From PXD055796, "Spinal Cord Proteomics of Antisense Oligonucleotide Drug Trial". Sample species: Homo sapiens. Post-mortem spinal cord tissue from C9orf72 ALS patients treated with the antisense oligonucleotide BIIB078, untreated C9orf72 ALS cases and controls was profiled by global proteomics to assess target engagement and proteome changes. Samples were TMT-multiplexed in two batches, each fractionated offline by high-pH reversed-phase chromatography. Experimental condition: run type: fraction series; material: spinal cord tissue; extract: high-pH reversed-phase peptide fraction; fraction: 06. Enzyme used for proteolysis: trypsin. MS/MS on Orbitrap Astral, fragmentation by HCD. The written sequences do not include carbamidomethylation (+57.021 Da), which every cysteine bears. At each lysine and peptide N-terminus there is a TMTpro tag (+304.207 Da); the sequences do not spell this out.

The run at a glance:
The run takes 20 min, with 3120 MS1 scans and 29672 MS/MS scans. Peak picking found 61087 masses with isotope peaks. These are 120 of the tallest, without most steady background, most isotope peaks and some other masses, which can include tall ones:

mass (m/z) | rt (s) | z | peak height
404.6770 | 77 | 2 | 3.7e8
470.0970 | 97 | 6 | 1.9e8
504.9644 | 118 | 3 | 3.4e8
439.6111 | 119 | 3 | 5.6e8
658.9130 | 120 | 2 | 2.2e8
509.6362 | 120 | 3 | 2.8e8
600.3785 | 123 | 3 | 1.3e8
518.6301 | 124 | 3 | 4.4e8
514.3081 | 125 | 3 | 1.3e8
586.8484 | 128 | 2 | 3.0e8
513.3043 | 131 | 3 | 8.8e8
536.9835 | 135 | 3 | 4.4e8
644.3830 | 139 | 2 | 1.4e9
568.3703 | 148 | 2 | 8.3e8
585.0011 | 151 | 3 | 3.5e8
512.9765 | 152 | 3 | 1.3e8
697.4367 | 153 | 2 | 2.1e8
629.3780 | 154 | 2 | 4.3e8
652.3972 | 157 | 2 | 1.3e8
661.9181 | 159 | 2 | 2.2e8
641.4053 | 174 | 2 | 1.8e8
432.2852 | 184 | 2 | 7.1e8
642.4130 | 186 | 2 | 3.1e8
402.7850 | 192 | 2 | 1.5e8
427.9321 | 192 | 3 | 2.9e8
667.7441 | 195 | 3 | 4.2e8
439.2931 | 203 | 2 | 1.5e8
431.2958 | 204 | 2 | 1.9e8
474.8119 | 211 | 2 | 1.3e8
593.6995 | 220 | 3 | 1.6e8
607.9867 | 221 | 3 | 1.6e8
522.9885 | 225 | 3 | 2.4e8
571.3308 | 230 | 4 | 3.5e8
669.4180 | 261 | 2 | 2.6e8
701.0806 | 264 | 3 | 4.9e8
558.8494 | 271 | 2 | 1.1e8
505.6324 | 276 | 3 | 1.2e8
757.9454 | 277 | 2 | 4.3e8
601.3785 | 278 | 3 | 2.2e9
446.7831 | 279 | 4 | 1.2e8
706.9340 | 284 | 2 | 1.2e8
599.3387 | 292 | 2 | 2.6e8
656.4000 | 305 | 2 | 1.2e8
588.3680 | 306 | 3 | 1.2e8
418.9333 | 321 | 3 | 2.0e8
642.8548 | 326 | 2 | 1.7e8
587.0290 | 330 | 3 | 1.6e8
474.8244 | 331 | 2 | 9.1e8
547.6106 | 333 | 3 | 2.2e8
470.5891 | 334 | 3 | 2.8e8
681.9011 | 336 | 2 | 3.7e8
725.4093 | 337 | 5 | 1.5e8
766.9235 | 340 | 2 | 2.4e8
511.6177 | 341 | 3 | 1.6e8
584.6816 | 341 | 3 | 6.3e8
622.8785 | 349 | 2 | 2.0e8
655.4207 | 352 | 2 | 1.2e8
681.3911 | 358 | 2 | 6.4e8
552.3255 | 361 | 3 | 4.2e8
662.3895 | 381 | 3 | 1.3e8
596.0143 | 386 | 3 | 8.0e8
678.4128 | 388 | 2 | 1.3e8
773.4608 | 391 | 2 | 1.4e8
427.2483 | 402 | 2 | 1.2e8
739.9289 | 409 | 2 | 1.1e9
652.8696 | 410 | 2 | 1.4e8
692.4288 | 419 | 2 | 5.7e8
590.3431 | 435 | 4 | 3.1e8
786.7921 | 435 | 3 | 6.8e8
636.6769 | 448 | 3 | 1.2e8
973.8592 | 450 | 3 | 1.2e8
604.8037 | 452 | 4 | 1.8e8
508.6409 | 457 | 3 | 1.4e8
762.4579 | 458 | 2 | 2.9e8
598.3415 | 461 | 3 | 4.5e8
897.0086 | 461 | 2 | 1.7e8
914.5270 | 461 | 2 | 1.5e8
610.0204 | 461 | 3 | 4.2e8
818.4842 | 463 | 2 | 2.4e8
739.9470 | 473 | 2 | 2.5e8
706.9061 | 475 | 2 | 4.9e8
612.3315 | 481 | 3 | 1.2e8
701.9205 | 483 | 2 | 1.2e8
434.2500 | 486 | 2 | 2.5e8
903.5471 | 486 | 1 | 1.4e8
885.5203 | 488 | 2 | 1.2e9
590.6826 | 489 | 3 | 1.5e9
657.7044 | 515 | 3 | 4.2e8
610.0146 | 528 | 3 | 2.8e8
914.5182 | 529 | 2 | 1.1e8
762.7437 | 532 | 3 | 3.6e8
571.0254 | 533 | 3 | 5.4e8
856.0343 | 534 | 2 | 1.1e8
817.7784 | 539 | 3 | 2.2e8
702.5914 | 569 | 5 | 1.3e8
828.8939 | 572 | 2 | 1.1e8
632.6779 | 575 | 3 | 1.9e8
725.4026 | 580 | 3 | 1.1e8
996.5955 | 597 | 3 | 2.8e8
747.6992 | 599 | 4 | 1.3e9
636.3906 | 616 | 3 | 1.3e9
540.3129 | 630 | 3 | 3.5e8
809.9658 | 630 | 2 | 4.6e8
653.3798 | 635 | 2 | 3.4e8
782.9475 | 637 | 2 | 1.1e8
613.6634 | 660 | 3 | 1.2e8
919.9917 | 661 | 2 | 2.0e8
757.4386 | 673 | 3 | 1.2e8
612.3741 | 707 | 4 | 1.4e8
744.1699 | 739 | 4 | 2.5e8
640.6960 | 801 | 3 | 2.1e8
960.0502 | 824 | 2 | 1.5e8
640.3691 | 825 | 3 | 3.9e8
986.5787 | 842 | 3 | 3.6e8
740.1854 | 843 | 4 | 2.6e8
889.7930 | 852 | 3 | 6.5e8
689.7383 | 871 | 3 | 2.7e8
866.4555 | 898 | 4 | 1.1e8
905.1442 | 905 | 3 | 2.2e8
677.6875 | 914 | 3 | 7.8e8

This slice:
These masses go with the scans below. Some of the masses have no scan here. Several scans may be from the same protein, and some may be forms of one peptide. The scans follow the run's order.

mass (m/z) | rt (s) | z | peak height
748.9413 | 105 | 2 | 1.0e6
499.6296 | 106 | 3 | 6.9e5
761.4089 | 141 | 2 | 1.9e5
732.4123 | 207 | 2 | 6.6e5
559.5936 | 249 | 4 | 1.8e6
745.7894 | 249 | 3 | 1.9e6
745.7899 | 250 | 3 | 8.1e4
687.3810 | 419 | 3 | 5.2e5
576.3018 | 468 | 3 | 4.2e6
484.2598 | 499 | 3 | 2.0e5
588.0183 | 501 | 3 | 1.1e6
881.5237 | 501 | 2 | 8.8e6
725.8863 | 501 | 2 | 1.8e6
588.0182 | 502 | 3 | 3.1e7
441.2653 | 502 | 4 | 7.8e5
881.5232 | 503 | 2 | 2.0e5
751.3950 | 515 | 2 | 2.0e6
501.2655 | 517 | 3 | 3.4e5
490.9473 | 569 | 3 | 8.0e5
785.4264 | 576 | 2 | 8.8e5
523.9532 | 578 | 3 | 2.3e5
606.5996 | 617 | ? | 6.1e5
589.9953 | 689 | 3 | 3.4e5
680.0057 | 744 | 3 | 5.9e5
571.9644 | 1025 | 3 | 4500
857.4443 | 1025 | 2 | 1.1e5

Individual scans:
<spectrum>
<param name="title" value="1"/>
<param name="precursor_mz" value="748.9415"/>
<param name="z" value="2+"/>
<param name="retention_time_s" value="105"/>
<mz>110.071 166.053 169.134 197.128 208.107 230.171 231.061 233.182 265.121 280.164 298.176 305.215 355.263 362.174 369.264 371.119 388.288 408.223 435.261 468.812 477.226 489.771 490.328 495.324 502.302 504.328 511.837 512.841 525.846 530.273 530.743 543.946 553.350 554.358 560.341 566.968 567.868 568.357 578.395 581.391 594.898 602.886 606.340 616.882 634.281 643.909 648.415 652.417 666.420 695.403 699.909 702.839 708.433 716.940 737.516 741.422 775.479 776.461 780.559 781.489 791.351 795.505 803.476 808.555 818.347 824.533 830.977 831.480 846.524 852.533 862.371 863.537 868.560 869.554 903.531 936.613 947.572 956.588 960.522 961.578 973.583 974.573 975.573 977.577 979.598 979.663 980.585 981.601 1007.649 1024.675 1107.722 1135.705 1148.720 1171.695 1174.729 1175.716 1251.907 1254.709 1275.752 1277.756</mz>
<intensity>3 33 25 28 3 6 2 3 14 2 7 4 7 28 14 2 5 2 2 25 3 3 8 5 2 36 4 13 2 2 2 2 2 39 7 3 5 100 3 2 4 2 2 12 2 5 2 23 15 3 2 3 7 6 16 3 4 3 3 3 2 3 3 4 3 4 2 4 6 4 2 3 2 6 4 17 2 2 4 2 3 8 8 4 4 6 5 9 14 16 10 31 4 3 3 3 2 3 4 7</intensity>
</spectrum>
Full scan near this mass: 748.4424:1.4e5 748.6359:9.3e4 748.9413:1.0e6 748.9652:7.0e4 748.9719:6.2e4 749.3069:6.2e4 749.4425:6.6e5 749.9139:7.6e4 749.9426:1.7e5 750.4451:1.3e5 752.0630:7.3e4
Candidates:
1) KAQAQPVM(ox): 99%
Source protein: ATP synthase peripheral stalk subunit b, mitochondrial (ATP5PB, P24539)
Fragment matches: 166.053: y1; 169.134: int. PV-28; 197.128: int. PV; 265.121: y2; 298.176: y3-64; 305.215: intact tag; 362.174: y3; 495.324: b4-18^2+; 504.328: b4^2+; 568.357: b5^2+; 616.882: b6^2+; 666.420: b7^2+; 716.940: p-64^2+; 737.516: b1; 780.559: a2; 808.555: b2; 936.613: b3; 1007.649: b4; 1135.705: b5

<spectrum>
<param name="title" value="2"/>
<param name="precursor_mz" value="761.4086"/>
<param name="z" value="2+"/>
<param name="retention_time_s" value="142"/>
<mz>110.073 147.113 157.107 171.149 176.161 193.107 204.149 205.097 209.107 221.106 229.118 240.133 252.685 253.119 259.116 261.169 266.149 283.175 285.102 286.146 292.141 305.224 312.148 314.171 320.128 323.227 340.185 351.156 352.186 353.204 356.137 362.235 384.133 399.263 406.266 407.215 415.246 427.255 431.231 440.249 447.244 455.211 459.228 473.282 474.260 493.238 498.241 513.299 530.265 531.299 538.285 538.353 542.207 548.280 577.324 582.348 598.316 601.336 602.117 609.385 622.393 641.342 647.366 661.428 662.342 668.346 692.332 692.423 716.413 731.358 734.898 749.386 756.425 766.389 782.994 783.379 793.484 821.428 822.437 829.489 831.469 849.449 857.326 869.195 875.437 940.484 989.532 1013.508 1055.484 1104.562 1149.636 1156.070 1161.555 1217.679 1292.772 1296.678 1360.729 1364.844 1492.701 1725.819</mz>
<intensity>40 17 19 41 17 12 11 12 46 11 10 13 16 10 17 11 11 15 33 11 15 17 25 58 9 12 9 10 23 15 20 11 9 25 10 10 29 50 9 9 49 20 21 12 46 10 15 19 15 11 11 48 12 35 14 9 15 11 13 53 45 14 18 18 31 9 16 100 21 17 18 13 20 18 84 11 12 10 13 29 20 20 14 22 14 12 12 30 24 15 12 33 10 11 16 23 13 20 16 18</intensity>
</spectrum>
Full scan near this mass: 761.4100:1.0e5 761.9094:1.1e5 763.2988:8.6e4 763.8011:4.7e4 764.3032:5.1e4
Candidates: not identified

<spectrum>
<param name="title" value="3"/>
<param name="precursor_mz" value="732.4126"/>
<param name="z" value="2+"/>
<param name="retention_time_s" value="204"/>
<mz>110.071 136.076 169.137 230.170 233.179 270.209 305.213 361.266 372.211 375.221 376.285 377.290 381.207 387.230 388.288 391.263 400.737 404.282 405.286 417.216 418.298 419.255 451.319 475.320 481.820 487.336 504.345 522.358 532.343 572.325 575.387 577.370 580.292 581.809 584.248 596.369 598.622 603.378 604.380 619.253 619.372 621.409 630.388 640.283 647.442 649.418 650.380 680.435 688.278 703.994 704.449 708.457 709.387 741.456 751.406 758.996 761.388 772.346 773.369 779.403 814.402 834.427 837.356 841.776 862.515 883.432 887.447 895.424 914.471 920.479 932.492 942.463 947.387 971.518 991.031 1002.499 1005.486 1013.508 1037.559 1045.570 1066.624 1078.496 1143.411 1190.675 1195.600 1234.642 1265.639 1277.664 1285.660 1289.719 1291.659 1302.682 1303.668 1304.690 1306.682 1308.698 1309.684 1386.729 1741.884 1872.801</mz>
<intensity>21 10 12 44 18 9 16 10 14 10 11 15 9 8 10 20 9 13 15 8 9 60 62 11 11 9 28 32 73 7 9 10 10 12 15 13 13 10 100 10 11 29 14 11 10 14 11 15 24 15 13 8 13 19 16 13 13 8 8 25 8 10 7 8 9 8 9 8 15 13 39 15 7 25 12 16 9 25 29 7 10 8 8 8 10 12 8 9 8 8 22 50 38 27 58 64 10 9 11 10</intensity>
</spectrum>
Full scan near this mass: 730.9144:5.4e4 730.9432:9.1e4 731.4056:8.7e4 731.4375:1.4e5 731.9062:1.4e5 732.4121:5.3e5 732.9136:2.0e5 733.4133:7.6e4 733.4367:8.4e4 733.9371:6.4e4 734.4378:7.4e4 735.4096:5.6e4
Candidates:
1) NISCYAK: 98%
Source protein: Choline transporter-like protein 1 (SLC44A1, Q8WWI5)
Fragment matches: 136.076: imm Y; 305.213: intact tag; 391.263: a1; 419.255: b1; 451.319: y1; 504.345: a2; 522.358: y2; 532.343: b2; 619.372: b3; 751.406: a4; 761.388: b4-18; 779.403: b4; 914.471: y5-18; 932.492: y5; 942.463: b5; 1013.508: b6; 1045.570: y6

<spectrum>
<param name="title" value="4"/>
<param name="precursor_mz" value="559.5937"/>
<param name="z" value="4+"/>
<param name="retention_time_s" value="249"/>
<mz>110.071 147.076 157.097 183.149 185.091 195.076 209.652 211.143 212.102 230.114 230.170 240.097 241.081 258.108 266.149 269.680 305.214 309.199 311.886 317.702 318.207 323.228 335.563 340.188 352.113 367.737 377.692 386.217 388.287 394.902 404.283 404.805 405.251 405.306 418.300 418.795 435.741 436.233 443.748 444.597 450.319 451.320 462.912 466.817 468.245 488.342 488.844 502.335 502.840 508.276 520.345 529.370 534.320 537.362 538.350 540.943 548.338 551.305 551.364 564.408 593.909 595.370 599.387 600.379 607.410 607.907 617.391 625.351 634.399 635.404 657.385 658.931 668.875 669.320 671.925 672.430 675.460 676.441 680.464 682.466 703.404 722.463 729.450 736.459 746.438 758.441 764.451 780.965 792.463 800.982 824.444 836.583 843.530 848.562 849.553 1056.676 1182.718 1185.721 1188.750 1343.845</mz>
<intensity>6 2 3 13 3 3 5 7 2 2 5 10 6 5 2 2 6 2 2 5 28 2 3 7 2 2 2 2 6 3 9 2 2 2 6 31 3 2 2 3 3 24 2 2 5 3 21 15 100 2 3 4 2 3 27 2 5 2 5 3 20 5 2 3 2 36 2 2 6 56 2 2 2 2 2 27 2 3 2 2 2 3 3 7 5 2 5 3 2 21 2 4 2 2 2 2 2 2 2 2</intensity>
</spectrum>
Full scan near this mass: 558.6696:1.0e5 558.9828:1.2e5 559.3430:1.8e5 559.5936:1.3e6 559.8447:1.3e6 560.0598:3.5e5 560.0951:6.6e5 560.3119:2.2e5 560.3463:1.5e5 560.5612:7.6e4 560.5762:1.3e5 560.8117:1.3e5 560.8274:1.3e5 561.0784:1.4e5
Candidates:
1) VKPAPIEQEPSK: 99%
Source protein: Serine--tRNA ligase, cytoplasmic (SARS1, P49591)
Fragment matches: 157.097: int. PS-28; 183.149: int. PI-28; 185.091: int. PS; 211.143: int. PI; 230.114: int. EQ-28; 240.097: int. EQ-18; 258.108: int. EQ; 266.149: int. PAP; 269.680: y2^2+; 305.214: intact tag; 309.199: y3-18^2+; 318.207: y3^2+; 340.188: int. PIE; 404.283: b1; 418.795: b2^2+; 451.320: y1; 468.245: int. PIEQ; 502.840: b4^2+; 508.276: int. PAPIE; 520.345: y2-18; 538.350: y2; 551.364: b5^2+; 607.907: b6^2+; 617.391: y3-18; 635.404: y3; 672.430: b7^2+; 736.459: b8^2+; 746.438: y4-18; 764.451: y4; 792.463: b9-17^2+; 800.982: b9^2+; 836.583: b2; 1343.845: b7

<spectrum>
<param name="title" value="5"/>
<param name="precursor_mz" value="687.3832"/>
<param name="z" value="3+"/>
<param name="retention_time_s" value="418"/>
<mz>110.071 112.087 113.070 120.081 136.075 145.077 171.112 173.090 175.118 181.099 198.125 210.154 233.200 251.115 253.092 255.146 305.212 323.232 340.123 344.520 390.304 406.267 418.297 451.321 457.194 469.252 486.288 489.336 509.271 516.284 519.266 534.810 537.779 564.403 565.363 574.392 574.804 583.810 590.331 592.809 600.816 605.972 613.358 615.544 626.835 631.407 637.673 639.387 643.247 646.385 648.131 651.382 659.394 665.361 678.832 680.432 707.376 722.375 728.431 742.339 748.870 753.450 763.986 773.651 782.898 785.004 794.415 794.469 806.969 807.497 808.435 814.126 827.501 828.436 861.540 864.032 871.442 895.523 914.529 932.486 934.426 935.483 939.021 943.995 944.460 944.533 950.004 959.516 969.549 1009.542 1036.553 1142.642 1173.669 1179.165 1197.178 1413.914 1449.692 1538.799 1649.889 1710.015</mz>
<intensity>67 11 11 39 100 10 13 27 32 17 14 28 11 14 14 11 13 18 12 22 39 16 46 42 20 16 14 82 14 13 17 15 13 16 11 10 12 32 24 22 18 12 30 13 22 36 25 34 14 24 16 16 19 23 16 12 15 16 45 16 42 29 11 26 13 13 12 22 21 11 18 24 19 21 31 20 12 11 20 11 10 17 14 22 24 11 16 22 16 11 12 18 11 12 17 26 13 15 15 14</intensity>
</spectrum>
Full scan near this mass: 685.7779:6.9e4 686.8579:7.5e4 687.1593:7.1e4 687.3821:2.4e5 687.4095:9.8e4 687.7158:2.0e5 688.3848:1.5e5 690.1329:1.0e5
Candidates:
1) IFYVSHDSQDLK: 99%
Source protein: Carboxyl-terminal PDZ ligand of neuronal nitric oxide synthase protein (NOS1AP, O75052)
Fragment matches: 110.071: imm H; 120.081: imm F; 136.075: imm Y; 305.212: intact tag; 340.123: int. SHD; 390.304: a1; 418.297: b1; 451.321: y1; 564.403: y2; 565.363: b2; 574.804: b7-18^2+; 583.810: b7^2+; 728.431: b3; 748.870: b10^2+; 807.497: y4; 827.501: b4; 914.529: b5; 1009.542: y6

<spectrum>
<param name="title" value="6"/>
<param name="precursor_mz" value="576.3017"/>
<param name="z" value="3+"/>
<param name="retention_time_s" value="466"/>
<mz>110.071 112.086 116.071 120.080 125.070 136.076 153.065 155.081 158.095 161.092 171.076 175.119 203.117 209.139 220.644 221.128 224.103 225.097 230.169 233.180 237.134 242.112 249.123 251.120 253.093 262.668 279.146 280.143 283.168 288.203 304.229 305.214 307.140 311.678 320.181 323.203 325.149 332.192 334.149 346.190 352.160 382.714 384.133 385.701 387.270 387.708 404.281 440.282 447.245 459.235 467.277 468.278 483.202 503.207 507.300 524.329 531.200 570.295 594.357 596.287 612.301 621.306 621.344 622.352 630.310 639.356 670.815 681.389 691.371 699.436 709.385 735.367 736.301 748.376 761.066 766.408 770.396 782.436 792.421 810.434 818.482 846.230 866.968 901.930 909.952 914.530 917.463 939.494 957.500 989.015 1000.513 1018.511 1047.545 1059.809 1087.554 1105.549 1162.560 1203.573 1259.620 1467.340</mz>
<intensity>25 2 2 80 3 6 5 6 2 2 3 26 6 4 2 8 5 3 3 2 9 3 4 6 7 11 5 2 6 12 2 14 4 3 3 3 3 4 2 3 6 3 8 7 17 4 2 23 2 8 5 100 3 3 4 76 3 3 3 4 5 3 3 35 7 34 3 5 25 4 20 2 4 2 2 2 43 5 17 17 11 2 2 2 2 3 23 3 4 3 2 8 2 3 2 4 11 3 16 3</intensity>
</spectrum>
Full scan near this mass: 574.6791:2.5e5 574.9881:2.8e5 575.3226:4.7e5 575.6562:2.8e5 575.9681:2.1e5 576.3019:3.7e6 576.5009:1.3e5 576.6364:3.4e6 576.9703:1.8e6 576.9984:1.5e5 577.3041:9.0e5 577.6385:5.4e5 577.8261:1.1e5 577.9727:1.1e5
Candidates:
1) YPGSTFMDHVLR: 99%
Source protein: ATP-citrate synthase (ACLY, P53396)
Fragment matches: 110.071: imm H; 112.086: imm R-17; 120.080: imm F; 136.076: imm Y; 155.081: int. PG; 158.095: y1-17; 175.119: y1; 209.139: int. HV-28; 221.128: int. TF-28; 224.103: int. PGS-18; 225.097: int. DH-28; 237.134: int. HV; 242.112: int. PGS; 249.123: int. TF; 253.093: int. DH; 262.668: y4^2+; 288.203: y2; 305.214: intact tag; 320.181: y5^2+; 352.160: int. DHV; 384.133: int. MDH; 385.701: y6^2+; 387.270: y3; 440.282: a1; 459.235: y7^2+; 468.278: b1; 483.202: int. MDHV; 507.300: y4-17; 524.329: y4; 531.200: int. FMDH; 570.295: p-18^3+; 594.357: a3; 621.306: y11-18^2+; 621.344: y5-18; 622.352: b3; 630.310: y11^2+; 639.356: y5; 670.815: b9^2+; 681.389: a4; 691.371: b4-18; 709.385: b4; 770.396: y6; 782.436: a5; 792.421: b5-18; 810.434: b5; 917.463: y7; 939.494: b6-18; 957.500: b6; 1000.513: y8-18; 1018.511: y8; 1105.549: y9; 1162.560: y10; 1203.573: b8; 1259.620: y11

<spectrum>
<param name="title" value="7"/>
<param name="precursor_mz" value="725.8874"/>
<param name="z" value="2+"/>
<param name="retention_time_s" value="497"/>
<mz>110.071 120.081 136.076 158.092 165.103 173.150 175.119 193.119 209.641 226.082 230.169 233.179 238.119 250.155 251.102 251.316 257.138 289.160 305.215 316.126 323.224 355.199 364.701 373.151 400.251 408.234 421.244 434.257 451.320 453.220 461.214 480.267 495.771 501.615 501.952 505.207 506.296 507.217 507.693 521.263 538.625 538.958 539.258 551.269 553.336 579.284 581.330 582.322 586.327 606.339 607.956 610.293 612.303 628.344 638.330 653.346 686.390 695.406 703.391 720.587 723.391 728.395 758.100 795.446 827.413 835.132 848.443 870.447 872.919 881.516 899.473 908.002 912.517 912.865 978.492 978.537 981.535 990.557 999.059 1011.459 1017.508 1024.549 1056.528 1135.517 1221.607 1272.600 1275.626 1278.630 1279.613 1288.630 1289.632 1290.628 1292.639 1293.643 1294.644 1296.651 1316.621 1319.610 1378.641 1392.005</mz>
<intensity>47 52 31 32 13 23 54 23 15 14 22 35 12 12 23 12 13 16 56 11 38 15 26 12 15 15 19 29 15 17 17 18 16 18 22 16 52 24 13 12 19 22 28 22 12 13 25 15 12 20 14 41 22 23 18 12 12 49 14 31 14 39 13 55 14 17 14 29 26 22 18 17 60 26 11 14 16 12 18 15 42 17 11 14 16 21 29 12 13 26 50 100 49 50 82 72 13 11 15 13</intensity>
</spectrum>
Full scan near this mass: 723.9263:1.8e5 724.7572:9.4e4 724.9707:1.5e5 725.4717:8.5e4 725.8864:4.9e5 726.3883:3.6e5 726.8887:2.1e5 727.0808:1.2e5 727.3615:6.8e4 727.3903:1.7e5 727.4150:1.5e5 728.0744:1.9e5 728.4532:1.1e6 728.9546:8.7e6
Candidates:
1) EFFLASYNR: 99%
Source protein: Tubulin--tyrosine ligase (TTL, Q8NG68)
Fragment matches: 120.081: imm F; 136.076: imm Y; 158.092: y1-17; 175.119: y1; 289.160: y2; 305.215: intact tag; 434.257: b1; 539.258: y4; 553.336: a2; 581.330: b2; 610.293: y5; 728.395: b3; 870.447: y7; 912.517: b5; 981.535: b6-18; 1017.508: y8

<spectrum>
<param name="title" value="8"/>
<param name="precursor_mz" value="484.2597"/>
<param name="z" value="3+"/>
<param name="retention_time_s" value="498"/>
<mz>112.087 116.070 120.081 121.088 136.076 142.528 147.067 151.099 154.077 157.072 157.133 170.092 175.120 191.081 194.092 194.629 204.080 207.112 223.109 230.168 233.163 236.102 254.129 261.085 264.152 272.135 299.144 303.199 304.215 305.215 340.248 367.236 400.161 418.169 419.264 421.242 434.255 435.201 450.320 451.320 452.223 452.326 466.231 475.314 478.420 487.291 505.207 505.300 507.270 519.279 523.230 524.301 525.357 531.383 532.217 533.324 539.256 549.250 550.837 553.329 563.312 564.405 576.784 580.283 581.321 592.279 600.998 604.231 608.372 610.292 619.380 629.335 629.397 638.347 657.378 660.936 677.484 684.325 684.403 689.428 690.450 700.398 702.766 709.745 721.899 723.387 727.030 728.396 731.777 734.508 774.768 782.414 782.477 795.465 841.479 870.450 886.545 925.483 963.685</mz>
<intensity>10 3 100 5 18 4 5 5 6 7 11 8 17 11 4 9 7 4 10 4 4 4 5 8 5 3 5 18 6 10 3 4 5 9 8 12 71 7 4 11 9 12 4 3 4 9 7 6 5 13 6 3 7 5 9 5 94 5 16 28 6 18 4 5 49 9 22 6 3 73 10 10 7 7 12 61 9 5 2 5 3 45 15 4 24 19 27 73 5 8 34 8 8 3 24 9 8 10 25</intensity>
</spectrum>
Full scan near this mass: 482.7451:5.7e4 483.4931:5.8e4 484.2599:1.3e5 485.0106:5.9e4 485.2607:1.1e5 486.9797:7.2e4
The same neutral mass as scan 7, at another charge and at about the same time. Shared peaks include scan 7's b1, b2, b3, y1, y4, y5 and y7.
Candidates:
1) EFFLASYNR: 99%
Source protein: Tubulin--tyrosine ligase (TTL, Q8NG68)
Fragment matches: 112.087: imm R-17; 120.081: imm F; 136.076: imm Y; 175.120: y1; 272.135: y2-17; 305.215: intact tag; 434.255: b1; 435.201: y3-17; 452.223: y3; 539.256: y4; 553.329: a2; 563.312: b2-18; 581.321: b2; 592.279: y5-18; 610.292: y5; 700.398: a3; 723.387: y6; 728.396: b3; 841.479: b4; 870.450: y7

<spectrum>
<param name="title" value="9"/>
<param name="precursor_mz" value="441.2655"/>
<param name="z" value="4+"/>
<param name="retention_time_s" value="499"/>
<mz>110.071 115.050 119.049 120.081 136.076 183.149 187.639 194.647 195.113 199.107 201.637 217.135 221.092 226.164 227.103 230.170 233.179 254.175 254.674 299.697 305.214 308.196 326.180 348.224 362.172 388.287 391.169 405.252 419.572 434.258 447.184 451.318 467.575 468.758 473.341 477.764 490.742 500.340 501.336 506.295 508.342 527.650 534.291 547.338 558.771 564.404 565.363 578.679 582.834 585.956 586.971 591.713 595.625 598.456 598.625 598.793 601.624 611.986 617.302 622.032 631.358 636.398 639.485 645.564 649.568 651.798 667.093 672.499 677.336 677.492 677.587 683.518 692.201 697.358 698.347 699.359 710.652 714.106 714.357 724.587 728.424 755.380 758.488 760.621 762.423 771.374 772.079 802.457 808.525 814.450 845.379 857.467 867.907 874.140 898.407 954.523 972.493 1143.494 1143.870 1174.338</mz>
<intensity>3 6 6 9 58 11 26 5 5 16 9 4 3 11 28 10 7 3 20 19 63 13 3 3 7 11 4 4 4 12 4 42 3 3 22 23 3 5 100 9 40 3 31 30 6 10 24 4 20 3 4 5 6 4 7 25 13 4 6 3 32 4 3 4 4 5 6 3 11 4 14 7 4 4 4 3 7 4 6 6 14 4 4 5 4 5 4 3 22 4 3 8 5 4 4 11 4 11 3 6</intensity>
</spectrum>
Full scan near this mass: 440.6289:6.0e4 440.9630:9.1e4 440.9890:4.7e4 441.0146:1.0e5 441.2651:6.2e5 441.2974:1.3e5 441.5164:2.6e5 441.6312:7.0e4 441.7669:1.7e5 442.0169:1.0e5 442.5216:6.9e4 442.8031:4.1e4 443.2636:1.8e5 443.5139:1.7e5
Candidates:
1) PVPPLPEYGGK: 99%
Source protein: ATP synthase peripheral stalk subunit b, mitochondrial (ATP5PB, P24539)
Fragment matches: 115.050: int. GG; 136.076: imm Y; 195.113: int. PP; 199.107: int. PE-28; 221.092: int. YG; 226.164: y1^2+; 227.103: int. PE; 254.674: y2^2+; 305.214: intact tag; 308.196: int. PPL; 405.252: int. PPLP; 447.184: int. PEYG; 451.318: y1; 468.758: y6-18^2+; 473.341: a2; 477.764: y6^2+; 501.336: b2; 508.342: y2; 534.291: int. PPLPE; 565.363: y3; 582.834: y8^2+; 631.358: y9^2+; 697.358: int. PPLPEY; 728.424: y4; 808.525: b5; 857.467: y5; 954.523: y6

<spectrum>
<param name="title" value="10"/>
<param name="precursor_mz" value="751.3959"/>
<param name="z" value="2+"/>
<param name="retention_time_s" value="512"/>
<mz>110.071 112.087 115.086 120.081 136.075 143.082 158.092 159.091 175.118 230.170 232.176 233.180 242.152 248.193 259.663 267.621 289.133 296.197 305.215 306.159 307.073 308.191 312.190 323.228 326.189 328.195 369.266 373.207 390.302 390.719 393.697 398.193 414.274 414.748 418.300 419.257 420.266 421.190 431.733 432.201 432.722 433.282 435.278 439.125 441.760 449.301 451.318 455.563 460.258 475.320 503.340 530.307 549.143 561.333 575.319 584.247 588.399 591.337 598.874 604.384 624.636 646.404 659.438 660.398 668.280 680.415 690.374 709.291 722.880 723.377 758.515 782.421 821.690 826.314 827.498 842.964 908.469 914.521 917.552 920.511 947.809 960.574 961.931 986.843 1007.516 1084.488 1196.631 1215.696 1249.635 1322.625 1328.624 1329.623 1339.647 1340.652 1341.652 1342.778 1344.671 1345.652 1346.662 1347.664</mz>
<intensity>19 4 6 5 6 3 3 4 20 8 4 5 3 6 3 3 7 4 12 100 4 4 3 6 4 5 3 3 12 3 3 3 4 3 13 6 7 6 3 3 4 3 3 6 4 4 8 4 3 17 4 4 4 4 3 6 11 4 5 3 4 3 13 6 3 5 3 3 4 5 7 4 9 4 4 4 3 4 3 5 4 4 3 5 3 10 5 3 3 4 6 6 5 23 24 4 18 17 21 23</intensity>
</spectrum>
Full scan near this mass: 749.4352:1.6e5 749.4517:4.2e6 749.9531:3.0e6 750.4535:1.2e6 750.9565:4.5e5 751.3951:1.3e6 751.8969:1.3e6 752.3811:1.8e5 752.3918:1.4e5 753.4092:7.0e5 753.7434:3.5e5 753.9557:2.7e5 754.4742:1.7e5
Candidates:
1) IGLAVCYDMR: 99%
Source protein: Deaminated glutathione amidase (NIT1, Q86X76)
Fragment matches: 112.087: imm R-17; 136.075: imm Y; 158.092: y1-17; 175.118: y1; 289.133: y2-17; 305.215: intact tag; 306.159: y2; 390.302: a1; 418.300: b1; 421.190: y3; 439.125: int. CYD; 475.320: b2; 584.247: y4; 588.399: b3; 659.438: b4; 758.515: b5; 826.314: y6-17; 1084.488: y9; 1196.631: b8

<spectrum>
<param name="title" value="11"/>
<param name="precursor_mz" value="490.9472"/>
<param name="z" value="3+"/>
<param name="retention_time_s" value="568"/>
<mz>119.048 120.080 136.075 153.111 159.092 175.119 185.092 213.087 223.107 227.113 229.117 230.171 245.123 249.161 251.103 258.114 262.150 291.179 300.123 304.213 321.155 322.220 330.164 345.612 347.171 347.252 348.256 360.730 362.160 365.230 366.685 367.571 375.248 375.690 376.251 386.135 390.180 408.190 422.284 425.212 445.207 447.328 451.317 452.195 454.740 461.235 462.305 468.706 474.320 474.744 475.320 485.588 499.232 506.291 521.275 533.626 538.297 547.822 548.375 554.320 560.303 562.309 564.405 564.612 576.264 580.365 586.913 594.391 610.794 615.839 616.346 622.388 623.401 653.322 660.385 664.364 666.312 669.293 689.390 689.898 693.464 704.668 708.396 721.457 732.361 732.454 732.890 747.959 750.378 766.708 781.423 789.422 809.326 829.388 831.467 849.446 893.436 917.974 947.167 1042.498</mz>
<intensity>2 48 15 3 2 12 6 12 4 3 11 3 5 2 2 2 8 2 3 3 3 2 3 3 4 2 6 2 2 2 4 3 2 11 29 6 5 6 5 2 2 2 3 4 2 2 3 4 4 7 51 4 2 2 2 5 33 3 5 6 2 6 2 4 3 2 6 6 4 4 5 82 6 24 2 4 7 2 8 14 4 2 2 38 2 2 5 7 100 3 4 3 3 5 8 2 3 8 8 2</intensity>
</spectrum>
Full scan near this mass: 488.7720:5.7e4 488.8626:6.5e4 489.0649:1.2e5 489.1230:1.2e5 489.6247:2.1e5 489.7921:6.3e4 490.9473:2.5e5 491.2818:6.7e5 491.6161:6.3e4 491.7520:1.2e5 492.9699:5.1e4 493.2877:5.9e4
Candidates:
1) AVFVPDIYSR: 99%
Source protein: E3 UFM1-protein ligase 1 (UFL1, O94874)
Fragment matches: 120.080: imm F; 136.075: imm Y; 175.119: y1; 185.092: int. PD-28; 213.087: int. PD; 223.107: int. YS-28; 229.117: int. DI; 245.123: y2-17; 251.103: int. YS; 262.150: y2; 348.256: a1; 366.685: y6-18^2+; 375.690: y6^2+; 376.251: b1; 408.190: y3-17; 425.212: y3; 447.328: a2; 475.320: b2; 521.275: y4-17; 538.297: y4; 576.264: int. PDIYS; 594.391: a3; 622.388: b3; 653.322: y5; 693.464: a4; 721.457: b4; 732.361: y6-18; 750.378: y6; 849.446: y7

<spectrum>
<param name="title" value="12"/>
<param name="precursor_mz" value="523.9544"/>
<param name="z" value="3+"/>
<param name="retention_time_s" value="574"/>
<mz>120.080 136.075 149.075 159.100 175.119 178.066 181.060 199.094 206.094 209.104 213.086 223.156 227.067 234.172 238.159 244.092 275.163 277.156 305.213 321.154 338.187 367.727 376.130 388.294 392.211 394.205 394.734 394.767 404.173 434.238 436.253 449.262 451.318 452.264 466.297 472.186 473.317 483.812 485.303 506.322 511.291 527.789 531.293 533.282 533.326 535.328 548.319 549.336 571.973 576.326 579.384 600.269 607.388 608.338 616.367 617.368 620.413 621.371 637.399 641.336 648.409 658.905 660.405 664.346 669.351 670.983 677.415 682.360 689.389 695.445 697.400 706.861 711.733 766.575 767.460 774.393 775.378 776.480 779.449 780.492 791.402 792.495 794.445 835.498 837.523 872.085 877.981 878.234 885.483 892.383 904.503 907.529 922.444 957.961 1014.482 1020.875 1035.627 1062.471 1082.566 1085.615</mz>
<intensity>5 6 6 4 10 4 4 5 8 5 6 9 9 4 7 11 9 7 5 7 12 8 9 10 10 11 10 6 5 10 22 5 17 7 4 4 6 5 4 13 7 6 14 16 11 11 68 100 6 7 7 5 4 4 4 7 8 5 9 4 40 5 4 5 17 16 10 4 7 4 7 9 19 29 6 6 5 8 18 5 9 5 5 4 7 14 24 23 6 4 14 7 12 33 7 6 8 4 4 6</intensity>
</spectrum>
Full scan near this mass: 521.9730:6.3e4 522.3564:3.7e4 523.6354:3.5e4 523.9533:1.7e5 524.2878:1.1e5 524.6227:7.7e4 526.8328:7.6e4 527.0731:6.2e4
Candidates:
1) MLVMQDPIYR: 99%
Source protein: Carboxyl-terminal PDZ ligand of neuronal nitric oxide synthase protein (NOS1AP, O75052)
Fragment matches: 136.075: imm Y; 175.119: y1; 305.213: intact tag; 321.154: y2-17; 338.187: y2; 434.238: y3-17; 436.253: b1; 472.186: int. MQDP; 531.293: y4-17; 548.319: y4; 549.336: b2; 620.413: a3; 648.409: b3; 779.449: b4; 791.402: y6; 922.444: y7

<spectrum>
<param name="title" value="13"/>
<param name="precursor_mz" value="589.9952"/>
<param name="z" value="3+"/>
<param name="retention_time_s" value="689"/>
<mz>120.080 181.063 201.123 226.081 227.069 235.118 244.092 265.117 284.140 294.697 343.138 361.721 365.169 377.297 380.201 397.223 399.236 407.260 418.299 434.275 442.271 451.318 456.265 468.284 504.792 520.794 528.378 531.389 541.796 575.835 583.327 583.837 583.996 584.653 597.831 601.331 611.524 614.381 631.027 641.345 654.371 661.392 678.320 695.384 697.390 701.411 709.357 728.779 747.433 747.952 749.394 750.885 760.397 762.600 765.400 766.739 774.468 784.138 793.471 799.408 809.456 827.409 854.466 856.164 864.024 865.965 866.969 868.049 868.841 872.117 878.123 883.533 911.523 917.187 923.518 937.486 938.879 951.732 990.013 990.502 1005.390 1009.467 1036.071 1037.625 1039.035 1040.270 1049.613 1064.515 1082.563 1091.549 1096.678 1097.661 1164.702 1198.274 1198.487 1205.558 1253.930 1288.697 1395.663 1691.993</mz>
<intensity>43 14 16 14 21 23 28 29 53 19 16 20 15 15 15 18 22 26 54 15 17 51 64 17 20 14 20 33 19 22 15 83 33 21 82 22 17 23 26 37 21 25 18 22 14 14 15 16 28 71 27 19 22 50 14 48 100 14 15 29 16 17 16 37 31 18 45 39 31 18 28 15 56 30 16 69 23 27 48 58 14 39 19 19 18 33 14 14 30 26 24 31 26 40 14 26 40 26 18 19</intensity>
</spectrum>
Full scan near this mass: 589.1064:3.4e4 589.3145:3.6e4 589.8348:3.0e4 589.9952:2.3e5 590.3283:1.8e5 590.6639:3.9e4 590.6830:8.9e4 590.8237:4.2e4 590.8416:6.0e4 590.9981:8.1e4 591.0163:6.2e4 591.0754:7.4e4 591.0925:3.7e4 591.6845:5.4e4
Candidates:
1) LLQDHPWLLSQN: 99%
Source protein: ATP-citrate synthase (ACLY, P53396)
Fragment matches: 244.092: y2-17; 418.299: b1; 456.265: b5^2+; 504.792: b6^2+; 531.389: b2; 583.996: p-18^3+; 597.831: b7^2+; 654.371: b8^2+; 760.397: y6; 774.468: b4; 809.456: b11-18^2+; 883.533: a5; 911.523: b5

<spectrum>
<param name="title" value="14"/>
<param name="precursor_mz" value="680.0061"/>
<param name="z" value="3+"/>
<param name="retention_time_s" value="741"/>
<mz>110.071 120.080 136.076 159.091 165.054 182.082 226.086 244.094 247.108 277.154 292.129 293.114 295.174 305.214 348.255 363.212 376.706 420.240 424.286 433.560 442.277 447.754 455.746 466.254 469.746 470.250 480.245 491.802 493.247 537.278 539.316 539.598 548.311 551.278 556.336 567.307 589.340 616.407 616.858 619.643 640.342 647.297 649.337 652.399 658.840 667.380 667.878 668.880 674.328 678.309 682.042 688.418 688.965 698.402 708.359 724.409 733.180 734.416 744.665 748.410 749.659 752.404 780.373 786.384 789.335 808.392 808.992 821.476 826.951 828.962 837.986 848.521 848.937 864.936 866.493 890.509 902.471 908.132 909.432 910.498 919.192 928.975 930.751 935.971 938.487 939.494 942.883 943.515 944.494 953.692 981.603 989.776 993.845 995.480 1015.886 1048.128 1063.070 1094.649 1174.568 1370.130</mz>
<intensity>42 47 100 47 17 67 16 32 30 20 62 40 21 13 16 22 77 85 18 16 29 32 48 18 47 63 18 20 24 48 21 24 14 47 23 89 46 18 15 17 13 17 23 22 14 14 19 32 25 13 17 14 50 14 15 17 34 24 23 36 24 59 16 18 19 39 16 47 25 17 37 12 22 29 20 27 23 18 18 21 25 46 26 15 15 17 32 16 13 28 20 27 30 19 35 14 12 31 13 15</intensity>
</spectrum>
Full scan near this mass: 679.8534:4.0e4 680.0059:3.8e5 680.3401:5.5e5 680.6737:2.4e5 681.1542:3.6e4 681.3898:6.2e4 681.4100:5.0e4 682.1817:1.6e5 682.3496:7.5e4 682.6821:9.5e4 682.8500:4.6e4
Candidates:
1) HFYWYLTNEGIQY: 99%
Source protein: Small ribosomal subunit protein eS10 (RPS10, P46783)
Fragment matches: 110.071: imm H; 120.080: imm F; 136.076: imm Y; 159.091: imm W; 182.082: y1; 292.129: y2-18; 293.114: y2-17; 295.174: b2^2+; 305.214: intact tag; 376.706: b3^2+; 442.277: b1; 469.746: b4^2+; 480.245: y4; 551.278: b5^2+; 589.340: b2; 649.337: b7-18^2+; 674.328: p-17^3+; 724.409: a3; 752.404: b3; 808.392: b10^2+; 864.936: b11^2+; 928.975: b12^2+; 938.487: b4; 939.494: b4 M+1

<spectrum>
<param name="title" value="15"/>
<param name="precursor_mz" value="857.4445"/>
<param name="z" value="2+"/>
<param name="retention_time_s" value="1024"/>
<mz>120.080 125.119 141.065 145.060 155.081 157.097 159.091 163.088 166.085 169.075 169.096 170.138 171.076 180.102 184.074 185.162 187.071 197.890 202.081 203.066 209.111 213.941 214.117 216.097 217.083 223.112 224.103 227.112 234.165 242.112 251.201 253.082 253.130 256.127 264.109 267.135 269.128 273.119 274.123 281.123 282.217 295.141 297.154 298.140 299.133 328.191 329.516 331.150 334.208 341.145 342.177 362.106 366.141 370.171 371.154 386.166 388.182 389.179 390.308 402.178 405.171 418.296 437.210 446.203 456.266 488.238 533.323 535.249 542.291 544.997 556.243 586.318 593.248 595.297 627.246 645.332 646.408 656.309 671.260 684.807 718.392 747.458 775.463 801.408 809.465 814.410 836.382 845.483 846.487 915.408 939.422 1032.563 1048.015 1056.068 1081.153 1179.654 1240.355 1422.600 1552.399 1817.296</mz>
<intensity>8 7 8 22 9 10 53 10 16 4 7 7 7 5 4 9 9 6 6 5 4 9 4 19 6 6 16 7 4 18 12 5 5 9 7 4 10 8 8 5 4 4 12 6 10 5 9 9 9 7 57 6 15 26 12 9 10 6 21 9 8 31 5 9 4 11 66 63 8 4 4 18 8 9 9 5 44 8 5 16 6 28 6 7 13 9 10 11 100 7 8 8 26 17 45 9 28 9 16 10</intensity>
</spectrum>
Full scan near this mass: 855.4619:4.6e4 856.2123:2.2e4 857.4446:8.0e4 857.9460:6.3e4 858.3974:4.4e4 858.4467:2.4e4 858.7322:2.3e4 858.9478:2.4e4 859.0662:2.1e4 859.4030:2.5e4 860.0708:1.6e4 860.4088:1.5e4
Candidates:
1) LDLEAWFPGSGAF: 99%
Source protein: Serine--tRNA ligase, cytoplasmic (SARS1, P49591)
Fragment matches: 120.080: imm F; 159.091: imm W; 166.085: y1; 202.081: int. GSG; 216.097: int. SGA; 224.103: int. PGS-18; 242.112: int. PGS; 273.119: int. GSGA; 299.133: int. PGSG; 370.171: int. PGSGA; 389.179: int. FPGS; 418.296: b1; 533.323: b2; 535.249: y6; 646.408: b3; 846.487: b5; 1032.563: b6

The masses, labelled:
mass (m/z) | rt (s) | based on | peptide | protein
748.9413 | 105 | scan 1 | KAQAQPVM(ox) | ATP5PB
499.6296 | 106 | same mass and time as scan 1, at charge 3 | KAQAQPVM(ox) | ATP5PB
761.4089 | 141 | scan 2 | unassigned | -
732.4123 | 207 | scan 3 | NISCYAK | SLC44A1
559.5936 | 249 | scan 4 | VKPAPIEQEPSK | SARS1
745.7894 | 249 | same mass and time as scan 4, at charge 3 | VKPAPIEQEPSK | SARS1
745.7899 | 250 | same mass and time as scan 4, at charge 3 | VKPAPIEQEPSK | SARS1
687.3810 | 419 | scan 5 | IFYVSHDSQDLK | NOS1AP
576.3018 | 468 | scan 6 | YPGSTFMDHVLR | ACLY
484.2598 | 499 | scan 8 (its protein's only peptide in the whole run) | EFFLASYNR | TTL (rests on one peptide)
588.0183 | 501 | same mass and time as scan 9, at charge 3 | PVPPLPEYGGK | ATP5PB
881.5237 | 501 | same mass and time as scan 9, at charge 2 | PVPPLPEYGGK | ATP5PB
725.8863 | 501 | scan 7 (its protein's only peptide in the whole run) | EFFLASYNR | TTL (rests on one peptide)
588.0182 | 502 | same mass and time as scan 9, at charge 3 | PVPPLPEYGGK | ATP5PB
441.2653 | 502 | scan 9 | PVPPLPEYGGK | ATP5PB
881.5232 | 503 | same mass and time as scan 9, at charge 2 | PVPPLPEYGGK | ATP5PB
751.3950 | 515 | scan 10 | IGLAVCYDMR | NIT1
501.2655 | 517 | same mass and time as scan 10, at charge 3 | IGLAVCYDMR | NIT1
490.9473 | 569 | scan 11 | AVFVPDIYSR | UFL1
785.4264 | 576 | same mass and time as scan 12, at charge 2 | MLVMQDPIYR | NOS1AP
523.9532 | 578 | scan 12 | MLVMQDPIYR | NOS1AP
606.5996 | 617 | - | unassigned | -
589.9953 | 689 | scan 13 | LLQDHPWLLSQN | ACLY
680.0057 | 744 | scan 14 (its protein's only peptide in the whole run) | HFYWYLTNEGIQY | RPS10 (rests on one peptide)
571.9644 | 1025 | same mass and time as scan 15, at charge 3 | LDLEAWFPGSGAF | SARS1
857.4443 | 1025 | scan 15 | LDLEAWFPGSGAF | SARS1

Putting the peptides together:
- Scans 1 and 9: 2 peptides of ATP synthase peripheral stalk subunit b, mitochondrial (ATP5PB, P24539). These scans cover residues 43-53 and 249-256 of its 256 residues.
- Scans 4 and 15: 2 peptides of Serine--tRNA ligase, cytoplasmic (SARS1, P49591). These scans cover residues 377-389 and 471-482 of its 514 residues.
- Scans 5 and 12: 2 peptides of Carboxyl-terminal PDZ ligand of neuronal nitric oxide synthase protein (NOS1AP, O75052). These scans cover residues 106-127 of its 506 residues.
- Scans 6 and 13: 2 peptides of ATP-citrate synthase (ACLY, P53396). These scans cover residues 43-54 and 692-703 of its 1101 residues.